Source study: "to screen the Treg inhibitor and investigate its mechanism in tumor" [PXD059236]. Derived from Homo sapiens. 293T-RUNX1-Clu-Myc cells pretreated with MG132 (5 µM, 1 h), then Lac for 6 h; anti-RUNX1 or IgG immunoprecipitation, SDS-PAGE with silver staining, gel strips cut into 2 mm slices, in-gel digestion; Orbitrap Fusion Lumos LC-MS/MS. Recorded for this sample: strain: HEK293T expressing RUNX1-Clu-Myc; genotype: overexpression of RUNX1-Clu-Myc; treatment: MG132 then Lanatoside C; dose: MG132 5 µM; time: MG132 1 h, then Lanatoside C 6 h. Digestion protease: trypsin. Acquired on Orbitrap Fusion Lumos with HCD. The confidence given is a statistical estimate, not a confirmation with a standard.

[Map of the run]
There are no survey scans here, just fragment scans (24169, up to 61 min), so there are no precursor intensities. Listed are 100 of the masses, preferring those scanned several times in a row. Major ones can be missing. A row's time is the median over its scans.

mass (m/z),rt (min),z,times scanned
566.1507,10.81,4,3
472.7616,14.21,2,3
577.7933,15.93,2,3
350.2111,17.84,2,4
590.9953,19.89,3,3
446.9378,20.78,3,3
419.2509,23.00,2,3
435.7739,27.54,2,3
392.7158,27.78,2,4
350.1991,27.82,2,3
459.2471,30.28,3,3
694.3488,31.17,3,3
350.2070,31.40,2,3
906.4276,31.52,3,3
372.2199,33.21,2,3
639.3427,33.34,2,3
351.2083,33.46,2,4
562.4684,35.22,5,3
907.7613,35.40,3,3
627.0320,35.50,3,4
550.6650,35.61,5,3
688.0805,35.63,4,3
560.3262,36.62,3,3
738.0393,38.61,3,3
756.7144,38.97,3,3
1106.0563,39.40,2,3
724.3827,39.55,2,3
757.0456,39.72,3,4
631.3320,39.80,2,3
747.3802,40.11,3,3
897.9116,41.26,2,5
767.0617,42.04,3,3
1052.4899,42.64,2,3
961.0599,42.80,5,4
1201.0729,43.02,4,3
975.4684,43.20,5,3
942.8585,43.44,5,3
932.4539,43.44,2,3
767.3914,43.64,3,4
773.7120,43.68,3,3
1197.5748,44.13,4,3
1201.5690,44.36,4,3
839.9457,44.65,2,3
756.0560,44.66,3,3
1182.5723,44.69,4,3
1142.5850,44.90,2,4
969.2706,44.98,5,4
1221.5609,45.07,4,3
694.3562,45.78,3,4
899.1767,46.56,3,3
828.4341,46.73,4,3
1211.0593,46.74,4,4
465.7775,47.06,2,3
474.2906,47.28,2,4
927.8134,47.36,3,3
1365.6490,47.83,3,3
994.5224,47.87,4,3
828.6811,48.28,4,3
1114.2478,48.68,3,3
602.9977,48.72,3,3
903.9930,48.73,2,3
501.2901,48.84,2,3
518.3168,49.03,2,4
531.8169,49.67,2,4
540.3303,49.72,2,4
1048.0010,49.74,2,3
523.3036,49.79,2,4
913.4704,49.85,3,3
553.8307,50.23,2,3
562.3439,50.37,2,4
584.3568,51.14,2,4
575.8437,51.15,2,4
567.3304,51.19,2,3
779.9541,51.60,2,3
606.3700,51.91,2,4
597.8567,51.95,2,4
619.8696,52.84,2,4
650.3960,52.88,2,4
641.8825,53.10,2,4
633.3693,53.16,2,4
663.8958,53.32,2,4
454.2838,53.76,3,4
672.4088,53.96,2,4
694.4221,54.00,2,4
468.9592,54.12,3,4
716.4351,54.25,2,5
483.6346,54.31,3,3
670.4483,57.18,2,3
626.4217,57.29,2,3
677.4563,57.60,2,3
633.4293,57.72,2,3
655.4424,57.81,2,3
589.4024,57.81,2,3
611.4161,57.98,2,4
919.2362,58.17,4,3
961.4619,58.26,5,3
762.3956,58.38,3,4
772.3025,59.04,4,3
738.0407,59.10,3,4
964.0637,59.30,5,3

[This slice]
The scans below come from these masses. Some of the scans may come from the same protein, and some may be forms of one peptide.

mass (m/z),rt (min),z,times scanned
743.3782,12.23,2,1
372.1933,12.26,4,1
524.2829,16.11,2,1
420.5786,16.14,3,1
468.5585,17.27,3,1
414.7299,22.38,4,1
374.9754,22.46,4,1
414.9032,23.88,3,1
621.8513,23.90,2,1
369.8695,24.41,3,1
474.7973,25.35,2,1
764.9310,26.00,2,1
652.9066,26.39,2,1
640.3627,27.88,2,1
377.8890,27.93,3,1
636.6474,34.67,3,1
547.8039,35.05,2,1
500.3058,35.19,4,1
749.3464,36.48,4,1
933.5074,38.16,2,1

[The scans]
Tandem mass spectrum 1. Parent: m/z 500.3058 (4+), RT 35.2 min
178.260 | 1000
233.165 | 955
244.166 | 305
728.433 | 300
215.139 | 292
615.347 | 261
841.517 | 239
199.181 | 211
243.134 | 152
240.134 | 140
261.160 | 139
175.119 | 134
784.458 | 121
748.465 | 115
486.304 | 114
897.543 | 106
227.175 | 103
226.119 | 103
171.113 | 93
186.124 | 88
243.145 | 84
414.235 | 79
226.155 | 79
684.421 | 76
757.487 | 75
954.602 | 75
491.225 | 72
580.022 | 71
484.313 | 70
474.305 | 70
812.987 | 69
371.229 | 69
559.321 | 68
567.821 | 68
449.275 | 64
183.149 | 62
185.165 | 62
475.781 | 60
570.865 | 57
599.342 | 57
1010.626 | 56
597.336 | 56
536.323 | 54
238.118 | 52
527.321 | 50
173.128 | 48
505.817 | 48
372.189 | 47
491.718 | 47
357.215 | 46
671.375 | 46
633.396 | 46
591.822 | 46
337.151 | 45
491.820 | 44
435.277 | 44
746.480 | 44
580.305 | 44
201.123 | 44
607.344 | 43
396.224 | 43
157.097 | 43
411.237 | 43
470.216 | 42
Sequences that fit:
#1 FILEKIDGKIIIENKPK, probability 0.99
Source protein: DNA topoisomerase 2-alpha (TOP2A, P11388)
Interpreted peaks: 226.155 = y2-H2O | 233.165 = a2 | 244.166 = y2 | 261.160 = b2 | 357.215 = internal KID | 371.229 = internal LEK | 372.189 = internal ENK | 414.235 = internal KIDG | 484.313 = internal ILEK | 486.304 = y4 | 580.022 = y15+++ | 597.336 = y5-H2O | 615.347 = y5 | 684.421 = y12++ | 728.433 = y6 | 748.465 = y13++ | 812.987 = y14++ | 841.517 = y7 | 954.602 = y8

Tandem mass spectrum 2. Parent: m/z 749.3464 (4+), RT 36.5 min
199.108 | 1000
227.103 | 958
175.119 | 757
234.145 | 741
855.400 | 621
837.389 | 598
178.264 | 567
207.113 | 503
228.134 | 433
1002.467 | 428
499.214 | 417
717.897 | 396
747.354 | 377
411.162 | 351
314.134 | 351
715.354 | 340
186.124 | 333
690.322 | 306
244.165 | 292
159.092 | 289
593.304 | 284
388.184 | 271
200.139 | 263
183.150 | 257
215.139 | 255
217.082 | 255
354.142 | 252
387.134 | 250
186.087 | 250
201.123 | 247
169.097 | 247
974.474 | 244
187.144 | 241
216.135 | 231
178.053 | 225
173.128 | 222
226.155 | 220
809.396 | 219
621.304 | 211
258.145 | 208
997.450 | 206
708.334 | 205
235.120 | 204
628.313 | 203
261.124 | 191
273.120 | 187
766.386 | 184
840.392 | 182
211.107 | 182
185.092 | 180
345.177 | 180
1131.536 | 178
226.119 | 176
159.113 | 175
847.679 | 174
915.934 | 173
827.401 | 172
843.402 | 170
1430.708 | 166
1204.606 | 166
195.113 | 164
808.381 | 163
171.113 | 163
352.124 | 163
Sequences that fit:
#1 SEHGPISFFPESGQPEC(cam)LKEM(ox)NLESK selected as M+1, probability 0.85
Source protein: Zinc finger protein 512 (ZNF512, Q96ME7)
Interpreted peaks: 216.135 = y2-H2O | 217.082 = b2 | 234.145 = y2 | 273.120 = internal SGQ | 314.134 = internal PES | 345.177 = y3-H2O | 354.142 = b3 | 387.134 = internal PEC(cam) | 411.162 = b4 | 499.214 = internal PESGQ | 593.304 = a6 | 621.304 = b6 | 628.313 = internal PEC(cam)LK | 690.322 = b7-H2O | 708.334 = b7 | 715.354 = y12-CH4SO++ | 747.354 = y12++ | 827.401 = a8 | 837.389 = b8-H2O | 855.400 = b8 | 974.474 = a9 | 1002.467 = b9

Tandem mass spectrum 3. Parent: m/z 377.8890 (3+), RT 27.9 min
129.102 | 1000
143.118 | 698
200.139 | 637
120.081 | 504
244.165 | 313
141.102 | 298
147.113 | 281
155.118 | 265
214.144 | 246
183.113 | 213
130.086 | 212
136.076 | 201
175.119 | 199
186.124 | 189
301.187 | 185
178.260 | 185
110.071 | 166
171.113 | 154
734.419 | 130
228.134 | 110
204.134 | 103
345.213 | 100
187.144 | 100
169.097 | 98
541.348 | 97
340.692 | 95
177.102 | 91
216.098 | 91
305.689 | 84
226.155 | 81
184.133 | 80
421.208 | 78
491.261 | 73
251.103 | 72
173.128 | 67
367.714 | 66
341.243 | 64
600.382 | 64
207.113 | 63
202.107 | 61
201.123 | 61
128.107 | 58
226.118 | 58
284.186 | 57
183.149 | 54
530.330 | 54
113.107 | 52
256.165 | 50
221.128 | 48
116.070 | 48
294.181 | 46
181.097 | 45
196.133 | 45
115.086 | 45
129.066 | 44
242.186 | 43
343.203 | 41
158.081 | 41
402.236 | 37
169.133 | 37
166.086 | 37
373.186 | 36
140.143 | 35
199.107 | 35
Sequences that fit:
#1 NIGLGFK(cam)TPK, probability 0.75
Source protein: Small ribosomal subunit protein uS17 (RPS11, P62280), if the peptide is right
Interpreted peaks: 120.081 = immonium F | 129.102 = y1-H2O | 130.086 = y1-NH3 | 147.113 = y1 | 200.139 = a2 | 226.155 = y2-H2O | 228.134 = b2 | 244.165 = y2 | 345.213 = y3 | 367.714 = y6++ | 491.261 = internal GFK(cam)T | 530.330 = y4 | 734.419 = y6

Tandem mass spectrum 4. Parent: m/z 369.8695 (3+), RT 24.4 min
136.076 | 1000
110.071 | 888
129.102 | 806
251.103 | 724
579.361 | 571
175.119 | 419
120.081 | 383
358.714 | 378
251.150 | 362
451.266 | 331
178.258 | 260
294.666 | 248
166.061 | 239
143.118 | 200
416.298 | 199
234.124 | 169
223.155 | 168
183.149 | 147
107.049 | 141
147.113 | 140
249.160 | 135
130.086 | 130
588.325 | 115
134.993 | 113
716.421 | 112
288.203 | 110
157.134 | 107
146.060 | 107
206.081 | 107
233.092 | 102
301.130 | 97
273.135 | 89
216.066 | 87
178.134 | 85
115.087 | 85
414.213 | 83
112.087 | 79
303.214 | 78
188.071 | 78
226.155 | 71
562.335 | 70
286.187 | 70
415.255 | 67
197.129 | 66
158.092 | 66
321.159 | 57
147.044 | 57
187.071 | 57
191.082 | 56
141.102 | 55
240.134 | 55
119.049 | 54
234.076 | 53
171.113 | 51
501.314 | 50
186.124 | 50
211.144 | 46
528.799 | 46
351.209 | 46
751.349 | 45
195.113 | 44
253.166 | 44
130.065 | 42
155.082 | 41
Sequences that fit:
#1 DYLHYIRK, probability 0.99
Source protein: Small ribosomal subunit protein uS17 (RPS11, P62280)
Interpreted peaks: 110.071 = immonium H | 112.087 = immonium R-NH3 | 129.102 = y1-H2O | 130.086 = y1-NH3 | 136.076 = immonium Y | 147.113 = y1 | 223.155 = internal LH-CO | 251.103 = a2 | 251.150 = internal LH | 273.135 = internal HY-CO | 286.187 = y2-NH3 | 301.130 = internal HY | 303.214 = y2 | 358.714 = y5++ | 414.213 = internal YLH | 415.255 = y6++ | 416.298 = y3 | 562.335 = y4-NH3 | 579.361 = y4 | 716.421 = y5

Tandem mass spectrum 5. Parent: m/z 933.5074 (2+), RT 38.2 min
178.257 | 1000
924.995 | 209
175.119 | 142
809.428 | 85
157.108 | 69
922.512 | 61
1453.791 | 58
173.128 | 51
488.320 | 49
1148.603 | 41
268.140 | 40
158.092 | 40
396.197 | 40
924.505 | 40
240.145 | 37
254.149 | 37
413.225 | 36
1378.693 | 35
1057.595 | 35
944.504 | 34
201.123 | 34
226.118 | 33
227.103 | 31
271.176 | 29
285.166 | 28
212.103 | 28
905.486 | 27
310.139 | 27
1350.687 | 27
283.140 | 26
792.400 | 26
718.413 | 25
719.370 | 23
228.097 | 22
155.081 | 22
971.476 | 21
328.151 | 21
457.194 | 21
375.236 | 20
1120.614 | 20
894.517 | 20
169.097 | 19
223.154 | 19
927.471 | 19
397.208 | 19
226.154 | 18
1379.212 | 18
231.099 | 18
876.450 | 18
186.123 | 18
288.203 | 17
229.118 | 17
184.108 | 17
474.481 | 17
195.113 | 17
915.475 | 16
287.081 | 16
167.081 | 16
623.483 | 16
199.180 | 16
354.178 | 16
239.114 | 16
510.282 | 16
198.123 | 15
Sequences that fit:
#1 RQQPGIELPETELSLR, probability 0.99
Source protein: Zinc finger protein 512 (ZNF512, Q96ME7)
Interpreted peaks: 157.108 = y1-H2O | 158.092 = y1-NH3 | 175.119 = y1 | 268.140 = b2-NH3 | 271.176 = y2-NH3 | 283.140 = internal QPG | 285.166 = b2 | 288.203 = y2 | 310.139 = internal PET-H2O | 328.151 = internal PET | 354.178 = internal QQP | 375.236 = y3 | 396.197 = b3-NH3 | 397.208 = internal PGIE | 413.225 = b3 | 457.194 = internal PETE | 488.320 = y4 | 510.282 = b4 | 718.413 = y6 | 792.400 = b7-NH3 | 809.428 = b7 | 894.517 = a8 | 905.486 = b8-NH3 | 922.512 = b8 | 924.505 = parent-H2O++ | 924.995 = parent-NH3++ | 927.471 = y8-NH3 | 944.504 = y8 | 1057.595 = y9 | 1120.614 = a10 | 1148.603 = b10 | 1378.693 = b12 | 1453.791 = y13

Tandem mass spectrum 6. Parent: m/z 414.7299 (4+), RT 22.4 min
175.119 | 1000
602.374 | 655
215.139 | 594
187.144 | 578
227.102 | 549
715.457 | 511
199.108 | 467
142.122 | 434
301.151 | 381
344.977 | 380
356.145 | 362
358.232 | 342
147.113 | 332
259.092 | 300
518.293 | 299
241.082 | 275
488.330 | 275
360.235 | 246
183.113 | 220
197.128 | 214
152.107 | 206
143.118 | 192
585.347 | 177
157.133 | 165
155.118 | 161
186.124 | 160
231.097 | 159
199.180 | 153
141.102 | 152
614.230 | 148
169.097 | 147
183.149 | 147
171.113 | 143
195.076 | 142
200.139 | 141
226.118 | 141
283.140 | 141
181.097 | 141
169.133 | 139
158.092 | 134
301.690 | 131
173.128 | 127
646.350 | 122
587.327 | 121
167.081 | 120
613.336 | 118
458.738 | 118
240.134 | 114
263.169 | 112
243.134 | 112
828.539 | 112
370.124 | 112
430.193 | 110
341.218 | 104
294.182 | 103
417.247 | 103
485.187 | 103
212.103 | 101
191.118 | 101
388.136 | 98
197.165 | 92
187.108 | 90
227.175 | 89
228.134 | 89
Sequences that fit:
#1 LTPEEEEILNKK(cam)R, probability 0.75
Source protein: Small ribosomal subunit protein eS8 (RPS8, P62241), if the peptide is right
Interpreted peaks: 158.092 = y1-NH3 | 175.119 = y1 | 187.144 = a2 | 197.128 = b2-H2O | 215.139 = b2 | 294.182 = b3-H2O | 301.690 = y4++ | 341.218 = internal ILN | 356.145 = internal PEE | 358.232 = y5++ | 360.235 = y2 | 370.124 = internal EEE-H2O | 388.136 = internal EEE | 485.187 = internal PEEE | 488.330 = y3 | 585.347 = y4-NH3 | 602.374 = y4 | 614.230 = internal PEEEE | 715.457 = y5 | 828.539 = y6

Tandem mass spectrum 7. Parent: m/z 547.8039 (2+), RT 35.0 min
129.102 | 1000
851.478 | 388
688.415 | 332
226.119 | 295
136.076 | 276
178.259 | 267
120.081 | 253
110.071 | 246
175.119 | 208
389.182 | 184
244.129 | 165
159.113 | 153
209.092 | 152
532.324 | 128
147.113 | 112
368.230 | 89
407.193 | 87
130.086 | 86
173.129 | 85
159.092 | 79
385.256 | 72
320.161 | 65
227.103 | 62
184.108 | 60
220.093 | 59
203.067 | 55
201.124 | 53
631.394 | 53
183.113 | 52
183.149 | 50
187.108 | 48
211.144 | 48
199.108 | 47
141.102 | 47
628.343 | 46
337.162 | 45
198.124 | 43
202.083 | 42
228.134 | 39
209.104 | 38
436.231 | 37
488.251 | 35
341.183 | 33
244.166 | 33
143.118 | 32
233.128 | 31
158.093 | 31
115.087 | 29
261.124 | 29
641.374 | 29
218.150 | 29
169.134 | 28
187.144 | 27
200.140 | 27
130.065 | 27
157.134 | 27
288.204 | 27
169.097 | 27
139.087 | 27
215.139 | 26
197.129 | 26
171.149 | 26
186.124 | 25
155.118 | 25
Sequences that fit:
#1 DKYGVFPLR, probability 0.99
Source protein: DNA topoisomerase 2-alpha (TOP2A, P11388)
Interpreted peaks: 120.081 = immonium F | 136.076 = immonium Y | 158.093 = y1-NH3 | 175.119 = y1 | 183.149 = internal PL-CO | 211.144 = internal PL | 226.119 = b2-H2O | 227.103 = b2-NH3 | 244.129 = b2 | 288.204 = y2 | 320.161 = internal YGV | 368.230 = y3-NH3 | 385.256 = y3 | 389.182 = b3-H2O | 407.193 = b3 | 532.324 = y4 | 631.394 = y5 | 688.415 = y6 | 851.478 = y7

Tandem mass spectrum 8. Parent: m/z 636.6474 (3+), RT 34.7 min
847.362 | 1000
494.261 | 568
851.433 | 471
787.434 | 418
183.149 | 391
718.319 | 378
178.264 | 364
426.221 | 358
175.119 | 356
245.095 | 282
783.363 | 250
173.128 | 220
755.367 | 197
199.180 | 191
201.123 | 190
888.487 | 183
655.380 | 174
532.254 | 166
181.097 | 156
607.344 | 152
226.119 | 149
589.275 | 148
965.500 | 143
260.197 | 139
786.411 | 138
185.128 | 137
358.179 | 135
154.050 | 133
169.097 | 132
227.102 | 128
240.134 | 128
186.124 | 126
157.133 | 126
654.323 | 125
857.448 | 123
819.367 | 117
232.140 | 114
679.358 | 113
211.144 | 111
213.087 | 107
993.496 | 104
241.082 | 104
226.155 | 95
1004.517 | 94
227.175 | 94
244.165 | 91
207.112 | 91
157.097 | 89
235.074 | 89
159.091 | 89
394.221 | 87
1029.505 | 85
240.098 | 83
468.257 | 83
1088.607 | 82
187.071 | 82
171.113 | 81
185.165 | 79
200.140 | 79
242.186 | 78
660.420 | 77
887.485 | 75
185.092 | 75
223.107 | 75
Sequences that fit:
#1 RLM(ox)DGEEPLPM(ox)LPSYK, probability 0.90
Source protein: DNA topoisomerase 2-alpha (TOP2A, P11388)
Interpreted peaks: 358.179 = internal LPM(ox) | 394.221 = y7-CH4SO++ | 426.221 = y7++ | 468.257 = b4-CH4SO | 494.261 = y4 | 532.254 = b4 | 589.275 = b5 | 607.344 = y5 | 654.323 = b6-CH4SO | 718.319 = b6 | 783.363 = b7-CH4SO | 787.434 = y7-CH4SO | 819.367 = a7 | 847.362 = b7 | 851.433 = y7 | 993.496 = b9-CH4SO

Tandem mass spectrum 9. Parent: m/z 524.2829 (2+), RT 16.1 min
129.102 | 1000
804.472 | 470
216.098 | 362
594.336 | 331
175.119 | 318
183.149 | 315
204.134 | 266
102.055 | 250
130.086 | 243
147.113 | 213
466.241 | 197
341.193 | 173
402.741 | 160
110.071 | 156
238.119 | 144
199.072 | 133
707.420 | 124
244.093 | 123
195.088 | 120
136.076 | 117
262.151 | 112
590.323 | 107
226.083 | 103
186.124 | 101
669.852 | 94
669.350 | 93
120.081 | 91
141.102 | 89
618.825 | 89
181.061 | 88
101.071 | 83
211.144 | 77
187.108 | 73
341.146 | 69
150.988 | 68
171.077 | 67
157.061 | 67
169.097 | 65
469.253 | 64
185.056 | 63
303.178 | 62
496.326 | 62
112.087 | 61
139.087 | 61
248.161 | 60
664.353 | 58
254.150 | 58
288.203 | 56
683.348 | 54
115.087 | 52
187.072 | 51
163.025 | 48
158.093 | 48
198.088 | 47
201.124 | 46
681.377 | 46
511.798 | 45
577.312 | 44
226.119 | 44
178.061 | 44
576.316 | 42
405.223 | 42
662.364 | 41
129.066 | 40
Sequences that fit:
#1 NEPIKYQR, probability 0.99
Source protein: Probable ribosome biogenesis protein RLP24 (RSL24D1, Q9UHA3)
Interpreted peaks: 101.071 = immonium Q | 102.055 = immonium E | 112.087 = immonium R-NH3 | 136.076 = immonium Y | 158.093 = y1-NH3 | 175.119 = y1 | 216.098 = a2 | 226.083 = b2-H2O | 244.093 = b2 | 303.178 = y2 | 341.146 = b3 | 402.741 = y6++ | 466.241 = y3 | 577.312 = y4-NH3 | 594.336 = y4 | 707.420 = y5 | 804.472 = y6

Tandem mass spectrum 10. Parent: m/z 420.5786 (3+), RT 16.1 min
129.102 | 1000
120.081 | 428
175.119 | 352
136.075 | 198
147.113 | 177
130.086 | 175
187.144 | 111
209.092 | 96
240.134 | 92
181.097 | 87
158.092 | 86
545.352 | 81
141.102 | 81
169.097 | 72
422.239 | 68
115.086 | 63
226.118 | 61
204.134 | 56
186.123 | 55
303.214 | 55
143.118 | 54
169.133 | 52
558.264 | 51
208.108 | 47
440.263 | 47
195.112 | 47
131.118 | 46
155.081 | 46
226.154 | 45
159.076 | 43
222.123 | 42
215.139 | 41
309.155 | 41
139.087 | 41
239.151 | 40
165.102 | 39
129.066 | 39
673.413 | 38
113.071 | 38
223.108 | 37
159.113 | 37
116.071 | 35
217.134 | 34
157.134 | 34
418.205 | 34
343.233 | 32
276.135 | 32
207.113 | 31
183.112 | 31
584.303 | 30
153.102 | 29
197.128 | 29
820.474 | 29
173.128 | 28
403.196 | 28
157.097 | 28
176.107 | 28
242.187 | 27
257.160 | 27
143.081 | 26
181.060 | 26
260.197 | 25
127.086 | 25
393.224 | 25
Sequences that fit:
#1 QPTIFQNKKR, probability 0.99
Source protein: Small ribosomal subunit protein uS17 (RPS11, P62280)
Interpreted peaks: 120.081 = immonium F | 158.092 = y1-NH3 | 175.119 = y1 | 208.108 = b2-H2O | 209.092 = b2-NH3 | 226.118 = b2 | 303.214 = y2 | 309.155 = b3-H2O | 422.239 = b4-H2O | 545.352 = y4 | 673.413 = y5 | 820.474 = y6

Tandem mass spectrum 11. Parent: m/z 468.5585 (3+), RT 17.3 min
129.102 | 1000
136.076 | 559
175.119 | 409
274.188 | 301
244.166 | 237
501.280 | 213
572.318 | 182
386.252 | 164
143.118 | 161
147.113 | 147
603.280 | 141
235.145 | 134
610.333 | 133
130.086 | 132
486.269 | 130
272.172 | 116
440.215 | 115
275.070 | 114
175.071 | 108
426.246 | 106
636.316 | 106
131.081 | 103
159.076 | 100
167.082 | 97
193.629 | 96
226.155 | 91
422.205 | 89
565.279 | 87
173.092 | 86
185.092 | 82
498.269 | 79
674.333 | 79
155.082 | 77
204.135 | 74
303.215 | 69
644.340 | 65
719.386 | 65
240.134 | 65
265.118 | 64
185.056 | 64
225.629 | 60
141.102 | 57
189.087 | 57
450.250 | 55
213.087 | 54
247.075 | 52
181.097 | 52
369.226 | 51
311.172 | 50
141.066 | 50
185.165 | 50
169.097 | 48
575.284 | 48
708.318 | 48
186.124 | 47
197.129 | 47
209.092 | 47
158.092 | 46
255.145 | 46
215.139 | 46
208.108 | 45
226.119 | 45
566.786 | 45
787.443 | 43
Sequences that fit:
#1 EAKEYFADM(ox)KR, probability 0.99
Source protein: DNA topoisomerase 2-alpha (TOP2A, P11388)
Interpreted peaks: 136.076 = immonium Y | 158.092 = y1-NH3 | 173.092 = a2 | 175.119 = y1 | 193.629 = y3-CH4SO++ | 225.629 = y3++ | 303.215 = y2 | 311.172 = b3-H2O | 386.252 = y3-CH4SO | 440.215 = b4-H2O | 450.250 = y3 | 501.280 = y4-CH4SO | 565.279 = y4 | 572.318 = y5-CH4SO | 603.280 = b5-H2O | 636.316 = y5 | 719.386 = y6-CH4SO

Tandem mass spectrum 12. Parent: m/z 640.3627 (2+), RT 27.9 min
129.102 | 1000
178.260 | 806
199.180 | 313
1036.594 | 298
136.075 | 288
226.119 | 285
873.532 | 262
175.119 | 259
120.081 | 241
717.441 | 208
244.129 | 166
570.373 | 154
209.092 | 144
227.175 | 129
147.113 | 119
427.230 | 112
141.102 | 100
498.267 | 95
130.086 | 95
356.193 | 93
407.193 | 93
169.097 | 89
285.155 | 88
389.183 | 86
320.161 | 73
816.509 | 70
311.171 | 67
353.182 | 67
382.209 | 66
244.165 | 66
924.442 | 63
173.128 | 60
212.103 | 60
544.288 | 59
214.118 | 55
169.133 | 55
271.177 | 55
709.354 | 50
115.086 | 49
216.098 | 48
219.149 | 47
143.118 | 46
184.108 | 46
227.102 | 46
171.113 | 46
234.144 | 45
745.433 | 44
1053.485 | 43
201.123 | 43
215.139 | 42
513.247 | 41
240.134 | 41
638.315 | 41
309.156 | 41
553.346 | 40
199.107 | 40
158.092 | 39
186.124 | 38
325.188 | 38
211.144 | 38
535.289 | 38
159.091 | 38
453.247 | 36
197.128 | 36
Relative to scan 7, this peptide measures about 185.12 Da heavier. The peaks in common include that scan's b2 and b3. Moved by the same mass: scan 7's y3 to 570.373 (y5 here), y4 to 717.441 (y6 here), y5 to 816.509 (y7 here), y6 to 873.532 (y8 here), y7 to 1036.594 (y9 here).
Sequences that fit:
#1 DKYGVFPLRGK, probability 0.99
Source protein: DNA topoisomerase 2-alpha (TOP2A, P11388)
Interpreted peaks: 120.081 = immonium F | 129.102 = y1-H2O | 130.086 = y1-NH3 | 136.075 = immonium Y | 147.113 = y1 | 186.124 = y2-H2O | 226.119 = b2-H2O | 227.102 = b2-NH3 | 244.129 = b2 | 320.161 = internal YGV | 389.183 = b3-H2O | 407.193 = b3 | 553.346 = y5-NH3 | 570.373 = y5 | 717.441 = y6 | 816.509 = y7 | 873.532 = y8 | 1036.594 = y9

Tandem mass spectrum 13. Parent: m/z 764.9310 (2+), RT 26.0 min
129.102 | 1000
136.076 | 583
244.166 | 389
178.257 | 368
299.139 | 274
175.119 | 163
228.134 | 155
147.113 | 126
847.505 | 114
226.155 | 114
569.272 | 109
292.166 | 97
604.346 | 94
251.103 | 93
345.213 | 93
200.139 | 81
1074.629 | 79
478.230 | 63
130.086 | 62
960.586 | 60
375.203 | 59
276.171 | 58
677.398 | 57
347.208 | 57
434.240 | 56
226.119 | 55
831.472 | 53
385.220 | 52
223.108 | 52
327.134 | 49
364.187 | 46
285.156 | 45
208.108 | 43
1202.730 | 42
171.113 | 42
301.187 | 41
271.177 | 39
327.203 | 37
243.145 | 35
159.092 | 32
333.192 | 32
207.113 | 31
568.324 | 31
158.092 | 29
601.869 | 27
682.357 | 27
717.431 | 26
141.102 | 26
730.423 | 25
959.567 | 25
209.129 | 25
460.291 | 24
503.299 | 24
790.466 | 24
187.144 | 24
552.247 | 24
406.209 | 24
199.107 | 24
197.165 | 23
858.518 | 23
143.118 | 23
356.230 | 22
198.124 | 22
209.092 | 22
Sequences that fit:
#1 YYKNIGLGFKTPK, probability 0.99
Source protein: Small ribosomal subunit protein uS17 (RPS11, P62280)
Interpreted peaks: 129.102 = y1-H2O | 130.086 = y1-NH3 | 136.076 = immonium Y | 147.113 = y1 | 226.155 = y2-H2O | 228.134 = internal GLG | 244.166 = y2 | 285.156 = internal NIG | 299.139 = a2 | 327.134 = b2 | 327.203 = y3-H2O | 333.192 = internal GFK | 345.213 = y3 | 356.230 = internal KNI | 375.203 = internal GLGF | 406.209 = internal YKN | 434.240 = internal GFKT | 552.247 = b4-NH3 | 569.272 = b4 | 601.869 = y11++ | 677.398 = y6 | 682.357 = b5 | 847.505 = y8 | 960.586 = y9 | 1074.629 = y10 | 1202.730 = y11

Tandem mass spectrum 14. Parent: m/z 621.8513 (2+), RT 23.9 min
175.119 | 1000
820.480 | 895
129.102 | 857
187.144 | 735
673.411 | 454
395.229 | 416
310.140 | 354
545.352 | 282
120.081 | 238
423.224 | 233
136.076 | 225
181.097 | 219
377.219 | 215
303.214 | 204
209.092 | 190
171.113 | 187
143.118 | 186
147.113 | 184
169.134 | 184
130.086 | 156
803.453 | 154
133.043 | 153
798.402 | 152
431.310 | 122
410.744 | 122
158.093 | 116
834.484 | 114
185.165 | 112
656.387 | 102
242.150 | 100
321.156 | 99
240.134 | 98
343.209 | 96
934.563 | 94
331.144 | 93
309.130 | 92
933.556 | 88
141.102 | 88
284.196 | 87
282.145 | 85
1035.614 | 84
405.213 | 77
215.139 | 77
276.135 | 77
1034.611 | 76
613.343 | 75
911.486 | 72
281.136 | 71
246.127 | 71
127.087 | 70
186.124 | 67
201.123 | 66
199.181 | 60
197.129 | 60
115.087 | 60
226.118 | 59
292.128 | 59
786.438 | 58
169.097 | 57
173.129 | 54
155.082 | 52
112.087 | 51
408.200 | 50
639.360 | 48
Compared with scan 10, the neutral mass is about 17.03 Da lighter. Shared peaks include that scan's y1, y2, y4, y5 and y6. Shifted by that mass: that scan's b2 to 209.092.
Sequences that fit:
#1 (pyro)-QPTIFQNKKR, probability 0.99
Source protein: Small ribosomal subunit protein uS17 (RPS11, P62280)
Interpreted peaks: 112.087 = immonium R-NH3 | 120.081 = immonium F | 158.093 = y1-NH3 | 175.119 = y1 | 181.097 = a2 | 187.144 = internal TI-CO | 197.129 = internal TI-H2O | 209.092 = b2 | 215.139 = internal TI | 276.135 = internal FQ | 282.145 = a3 | 292.128 = b3-H2O | 303.214 = y2 | 310.140 = b3 | 395.229 = a4 | 405.213 = b4-H2O | 410.744 = y6++ | 423.224 = b4 | 431.310 = y3 | 545.352 = y4 | 613.343 = parent-NH3++ | 656.387 = y5-NH3 | 673.411 = y5 | 803.453 = y6-NH3 | 820.480 = y6 | 933.556 = y7 | 934.563 = y7 isotope | 1034.611 = y8 | 1035.614 = y8 isotope

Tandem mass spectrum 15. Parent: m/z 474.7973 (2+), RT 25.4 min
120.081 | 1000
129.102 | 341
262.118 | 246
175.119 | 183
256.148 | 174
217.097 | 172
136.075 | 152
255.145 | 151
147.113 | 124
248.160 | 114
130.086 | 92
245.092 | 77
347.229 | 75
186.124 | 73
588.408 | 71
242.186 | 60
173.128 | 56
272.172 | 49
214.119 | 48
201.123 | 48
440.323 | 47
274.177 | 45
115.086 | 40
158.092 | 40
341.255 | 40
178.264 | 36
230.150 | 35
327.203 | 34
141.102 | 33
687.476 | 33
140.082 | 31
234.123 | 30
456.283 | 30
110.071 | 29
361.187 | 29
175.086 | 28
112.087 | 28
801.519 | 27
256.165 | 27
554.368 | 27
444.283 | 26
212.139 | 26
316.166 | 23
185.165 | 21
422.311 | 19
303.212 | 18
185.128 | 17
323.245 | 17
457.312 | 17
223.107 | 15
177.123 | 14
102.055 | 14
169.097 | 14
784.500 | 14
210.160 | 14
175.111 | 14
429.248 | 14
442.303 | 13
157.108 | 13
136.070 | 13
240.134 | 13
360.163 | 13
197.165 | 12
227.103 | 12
Sequences that fit:
#1 FNVLKVTK, probability 0.99
Source protein: Small ribosomal subunit protein uS17 (RPS11, P62280)
Interpreted peaks: 120.081 = immonium F | 129.102 = y1-H2O | 130.086 = y1-NH3 | 147.113 = y1 | 173.128 = internal VT-CO | 186.124 = internal NV-CO | 201.123 = internal VT | 214.119 = internal NV | 230.150 = y2-H2O | 234.123 = a2 | 242.186 = internal LK | 245.092 = b2-NH3 | 248.160 = y2 | 262.118 = b2 | 327.203 = internal NVL | 341.255 = internal VLK | 347.229 = y3 | 361.187 = b3 | 440.323 = internal VLKV | 442.303 = internal LKVT | 457.312 = y4-H2O | 588.408 = y5 | 687.476 = y6 | 801.519 = y7

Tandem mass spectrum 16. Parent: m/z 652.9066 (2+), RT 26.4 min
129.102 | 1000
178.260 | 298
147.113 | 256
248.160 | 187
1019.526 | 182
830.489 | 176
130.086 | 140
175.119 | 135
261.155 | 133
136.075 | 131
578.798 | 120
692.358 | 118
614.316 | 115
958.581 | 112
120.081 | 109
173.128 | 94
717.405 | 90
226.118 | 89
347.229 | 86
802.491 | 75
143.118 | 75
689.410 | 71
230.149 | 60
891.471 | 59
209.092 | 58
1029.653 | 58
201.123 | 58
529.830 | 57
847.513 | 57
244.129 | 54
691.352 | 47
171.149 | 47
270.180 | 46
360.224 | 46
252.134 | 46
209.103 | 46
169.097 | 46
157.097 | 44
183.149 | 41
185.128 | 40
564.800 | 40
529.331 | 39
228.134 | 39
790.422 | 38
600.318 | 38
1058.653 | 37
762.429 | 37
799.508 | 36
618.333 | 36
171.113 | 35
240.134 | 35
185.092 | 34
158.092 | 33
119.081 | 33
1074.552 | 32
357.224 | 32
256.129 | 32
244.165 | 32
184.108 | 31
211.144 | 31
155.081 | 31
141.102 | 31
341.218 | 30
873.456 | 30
Against scan 15, this peptide measures about 356.22 Da heavier. Shared peaks include scan 15's y1, y2 and y3. Shifted by that mass: that scan's b2 to 618.333 (b5 here), b3 to 717.405 (b6 here).
Sequences that fit:
#1 TVRFNVLKVTK, probability 0.99
Source protein: Small ribosomal subunit protein uS17 (RPS11, P62280)
Interpreted peaks: 120.081 = immonium F | 129.102 = y1-H2O | 130.086 = y1-NH3 | 147.113 = y1 | 173.128 = a2 | 201.123 = b2 | 230.149 = y2-H2O | 248.160 = y2 | 347.229 = y3 | 357.224 = b3 | 529.331 = b9++ | 618.333 = b5 | 689.410 = a6 | 717.405 = b6 | 802.491 = a7 | 830.489 = b7 | 958.581 = b8

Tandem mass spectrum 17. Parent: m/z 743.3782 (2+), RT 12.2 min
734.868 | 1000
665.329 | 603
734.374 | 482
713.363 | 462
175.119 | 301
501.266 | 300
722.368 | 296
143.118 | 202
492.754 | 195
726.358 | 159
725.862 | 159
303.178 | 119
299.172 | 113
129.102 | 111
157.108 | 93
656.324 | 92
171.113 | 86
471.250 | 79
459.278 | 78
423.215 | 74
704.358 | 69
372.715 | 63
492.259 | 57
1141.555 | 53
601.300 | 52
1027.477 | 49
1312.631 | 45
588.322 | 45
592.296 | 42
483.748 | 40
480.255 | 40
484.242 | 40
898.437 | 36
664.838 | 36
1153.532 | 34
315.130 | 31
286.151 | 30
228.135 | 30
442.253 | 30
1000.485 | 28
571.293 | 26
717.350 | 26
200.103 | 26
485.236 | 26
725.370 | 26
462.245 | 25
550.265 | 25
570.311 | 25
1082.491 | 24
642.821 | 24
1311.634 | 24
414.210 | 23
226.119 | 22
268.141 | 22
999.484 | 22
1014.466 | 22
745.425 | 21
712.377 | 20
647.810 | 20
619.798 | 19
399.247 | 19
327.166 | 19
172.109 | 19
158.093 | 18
Sequences that fit:
#1 AVQADQERERQR, probability 0.99
Source protein: Leucine-rich repeat-containing protein 59 (LRRC59, Q96AG4)
Interpreted peaks: 143.118 = a2 | 157.108 = y1-H2O | 158.093 = y1-NH3 | 171.113 = b2 | 172.109 = internal QA-CO | 175.119 = y1 | 200.103 = internal QA | 228.135 = internal VQ | 286.151 = y2-NH3 | 299.172 = b3 | 303.178 = y2 | 315.130 = internal QAD | 414.210 = internal QER | 442.253 = y3-NH3 | 459.278 = y3 | 485.236 = b5 | 492.259 = y7-H2O++ | 492.754 = y7-NH3++ | 501.266 = y7++ | 550.265 = y8-NH3++ | 570.311 = y4-H2O | 571.293 = y4-NH3 | 588.322 = y4 | 592.296 = b10++ | 647.810 = b11-NH3++ | 656.324 = b11++ | 734.374 = parent-H2O++ | 734.868 = parent-NH3++ | 898.437 = b8 | 999.484 = a9 | 1027.477 = b9 | 1311.634 = b11

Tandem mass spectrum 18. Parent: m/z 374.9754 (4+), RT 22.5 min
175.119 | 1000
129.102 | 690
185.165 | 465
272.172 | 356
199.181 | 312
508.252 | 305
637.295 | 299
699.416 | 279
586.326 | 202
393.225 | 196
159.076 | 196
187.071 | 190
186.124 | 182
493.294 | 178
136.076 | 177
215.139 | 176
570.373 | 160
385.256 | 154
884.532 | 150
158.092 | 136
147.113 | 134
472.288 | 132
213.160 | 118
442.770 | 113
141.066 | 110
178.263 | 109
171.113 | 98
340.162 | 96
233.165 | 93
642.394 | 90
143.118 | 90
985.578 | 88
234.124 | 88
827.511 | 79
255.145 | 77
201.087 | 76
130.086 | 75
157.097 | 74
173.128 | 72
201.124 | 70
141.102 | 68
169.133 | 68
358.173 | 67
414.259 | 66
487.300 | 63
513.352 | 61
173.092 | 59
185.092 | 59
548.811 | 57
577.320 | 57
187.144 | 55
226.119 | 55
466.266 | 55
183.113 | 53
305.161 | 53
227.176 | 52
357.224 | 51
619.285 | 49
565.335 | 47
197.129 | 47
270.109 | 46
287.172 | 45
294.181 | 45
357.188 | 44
Sequences that fit:
#1 VLLGETGKEK(cam)LPR, probability 0.50
#2 VLLGETGK(cam)EKLPR, probability 0.20
#3 VLLGETGKE(cam)KLPR, probability 0.05
Source protein: Small ribosomal subunit protein uS17 (RPS11, P62280), if the peptide is right
Interpreted peaks, taking the likeliest candidate: 141.066 = internal TG-H2O | 143.118 = internal LG-CO | 158.092 = y1-NH3 | 159.076 = internal TG | 171.113 = internal LG | 175.119 = y1 | 185.165 = a2 | 186.124 = internal GK | 187.071 = internal GE | 199.181 = internal LL-CO | 213.160 = b2 | 227.176 = internal LL | 255.145 = y2-NH3 | 272.172 = y2 | 287.172 = internal TGK | 385.256 = y3 | 414.259 = y6++ | 442.770 = y7++ | 493.294 = y8++ | 548.811 = y9-H2O++ | 570.373 = y4 | 577.320 = y10-H2O++ | 586.326 = y10++ | 699.416 = y5 | 827.511 = y6 | 884.532 = y7 | 985.578 = y8

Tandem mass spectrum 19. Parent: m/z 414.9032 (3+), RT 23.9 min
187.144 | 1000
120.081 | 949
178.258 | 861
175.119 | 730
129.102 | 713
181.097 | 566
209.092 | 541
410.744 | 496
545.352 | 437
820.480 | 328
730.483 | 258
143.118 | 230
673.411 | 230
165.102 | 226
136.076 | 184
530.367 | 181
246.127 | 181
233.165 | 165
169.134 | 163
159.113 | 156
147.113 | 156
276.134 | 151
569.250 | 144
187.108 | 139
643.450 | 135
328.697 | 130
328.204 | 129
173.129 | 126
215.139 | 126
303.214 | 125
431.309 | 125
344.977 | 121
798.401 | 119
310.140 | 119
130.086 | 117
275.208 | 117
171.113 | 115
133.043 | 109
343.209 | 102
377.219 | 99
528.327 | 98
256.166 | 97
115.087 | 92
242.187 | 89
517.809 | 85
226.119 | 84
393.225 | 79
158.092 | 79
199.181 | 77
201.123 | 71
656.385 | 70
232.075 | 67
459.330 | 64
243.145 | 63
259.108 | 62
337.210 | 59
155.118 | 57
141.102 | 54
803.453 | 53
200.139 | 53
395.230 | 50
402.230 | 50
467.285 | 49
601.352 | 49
Same neutral mass as scan 14, at another charge and at about the same time. The peaks in common include scan 14's b3, y1, y2, y3, y4, y5, y6 and y6++.
Sequences that fit:
#1 (pyro)-QPTIFQNKKR, probability 0.99
Source protein: Small ribosomal subunit protein uS17 (RPS11, P62280)
Interpreted peaks: 120.081 = immonium F | 158.092 = y1-NH3 | 175.119 = y1 | 181.097 = a2 | 187.144 = internal TI-CO | 209.092 = b2 | 215.139 = internal TI | 243.145 = internal NK | 276.134 = internal FQ | 303.214 = y2 | 310.140 = b3 | 328.697 = y5-NH3++ | 337.210 = y5++ | 402.230 = y6-NH3++ | 410.744 = y6++ | 431.309 = y3 | 467.285 = y7++ | 517.809 = y8++ | 528.327 = y4-NH3 | 545.352 = y4 | 656.385 = y5-NH3 | 673.411 = y5 | 803.453 = y6-NH3 | 820.480 = y6

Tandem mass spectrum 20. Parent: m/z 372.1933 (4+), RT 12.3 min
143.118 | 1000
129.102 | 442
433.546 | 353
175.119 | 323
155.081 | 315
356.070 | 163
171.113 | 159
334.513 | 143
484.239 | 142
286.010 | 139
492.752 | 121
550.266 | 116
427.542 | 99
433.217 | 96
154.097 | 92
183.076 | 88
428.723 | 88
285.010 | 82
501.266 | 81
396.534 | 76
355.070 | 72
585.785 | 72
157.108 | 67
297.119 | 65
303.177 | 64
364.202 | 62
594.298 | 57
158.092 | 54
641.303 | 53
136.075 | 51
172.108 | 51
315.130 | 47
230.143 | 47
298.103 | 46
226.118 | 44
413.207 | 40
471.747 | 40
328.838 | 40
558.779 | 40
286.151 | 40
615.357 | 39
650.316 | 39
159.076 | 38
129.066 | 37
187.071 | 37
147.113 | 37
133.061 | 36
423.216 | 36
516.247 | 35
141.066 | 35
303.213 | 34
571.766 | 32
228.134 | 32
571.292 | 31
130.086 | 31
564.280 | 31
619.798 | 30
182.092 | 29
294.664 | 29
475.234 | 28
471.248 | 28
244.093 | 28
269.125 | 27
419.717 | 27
The same neutral mass as scan 17, at another charge and at about the same time. Shared peaks include that scan's b2, y1, y2 and y7++.
Sequences that fit:
#1 AVQADQERERQR, probability 0.99
Source protein: Leucine-rich repeat-containing protein 59 (LRRC59, Q96AG4)
Interpreted peaks: 143.118 = a2 | 157.108 = y1-H2O | 158.092 = y1-NH3 | 159.076 = internal AD-CO | 171.113 = b2 | 175.119 = y1 | 187.071 = internal AD | 228.134 = internal VQ | 230.143 = y3++ | 244.093 = internal DQ | 286.151 = y2-NH3 | 294.664 = y4++ | 303.177 = y2 | 315.130 = internal QAD | 334.513 = y7+++ | 364.202 = y5-NH3++ | 396.534 = y9+++ | 428.723 = y6-NH3++ | 492.752 = y7-NH3++ | 501.266 = y7++ | 550.266 = y8-NH3++ | 558.779 = y8++ | 571.292 = y4-NH3 | 585.785 = y9-NH3++ | 594.298 = y9++

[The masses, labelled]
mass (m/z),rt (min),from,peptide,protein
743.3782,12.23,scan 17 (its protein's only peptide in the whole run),AVQADQERERQR,LRRC59 (rests on one peptide)
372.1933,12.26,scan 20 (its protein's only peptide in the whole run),AVQADQERERQR,LRRC59 (rests on one peptide)
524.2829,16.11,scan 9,NEPIKYQR,RSL24D1
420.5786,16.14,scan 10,QPTIFQNKKR,RPS11
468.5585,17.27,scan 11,EAKEYFADM(ox)KR,TOP2A
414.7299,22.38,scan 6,LTPEEEEILNKK(cam)R (uncertain),"RPS8, if the peptide is right"
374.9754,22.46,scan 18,VLLGETGKEK(cam)LPR (uncertain),"RPS11, if the peptide is right"
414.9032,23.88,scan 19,(pyro)-QPTIFQNKKR,RPS11
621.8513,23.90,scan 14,(pyro)-QPTIFQNKKR,RPS11
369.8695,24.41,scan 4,DYLHYIRK,RPS11
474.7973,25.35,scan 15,FNVLKVTK,RPS11
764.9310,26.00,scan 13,YYKNIGLGFKTPK,RPS11
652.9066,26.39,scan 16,TVRFNVLKVTK,RPS11
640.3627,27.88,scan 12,DKYGVFPLRGK,TOP2A
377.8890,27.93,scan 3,NIGLGFK(cam)TPK (uncertain),"RPS11, if the peptide is right"
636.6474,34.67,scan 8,RLM(ox)DGEEPLPM(ox)LPSYK,TOP2A
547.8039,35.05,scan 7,DKYGVFPLR,TOP2A
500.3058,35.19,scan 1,FILEKIDGKIIIENKPK,TOP2A
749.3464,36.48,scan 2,SEHGPISFFPESGQPEC(cam)LKEM(ox)NLESK selected as M+1,ZNF512
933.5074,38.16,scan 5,RQQPGIELPETELSLR,ZNF512

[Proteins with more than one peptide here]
- Scans 1, 7, 8, 11 and 12: 5 peptides of DNA topoisomerase 2-alpha (TOP2A, P11388). These scans cover residues 479-489, 623-633, 878-893 and 1054-1070 of its 1531 residues.
- Scans 2 and 5: 2 peptides of Zinc finger protein 512 (ZNF512, Q96ME7). These scans cover residues 308-333 and 507-522 of its 567 residues.
- Scans 4, 10, 13, 14, 15, 16 and 19: 5 peptides of Small ribosomal subunit protein uS17 (RPS11, P62280). These scans cover residues 13-22, 36-48, 91-98 and 137-147 of its 158 residues. Scans 3 and 18 may belong here too.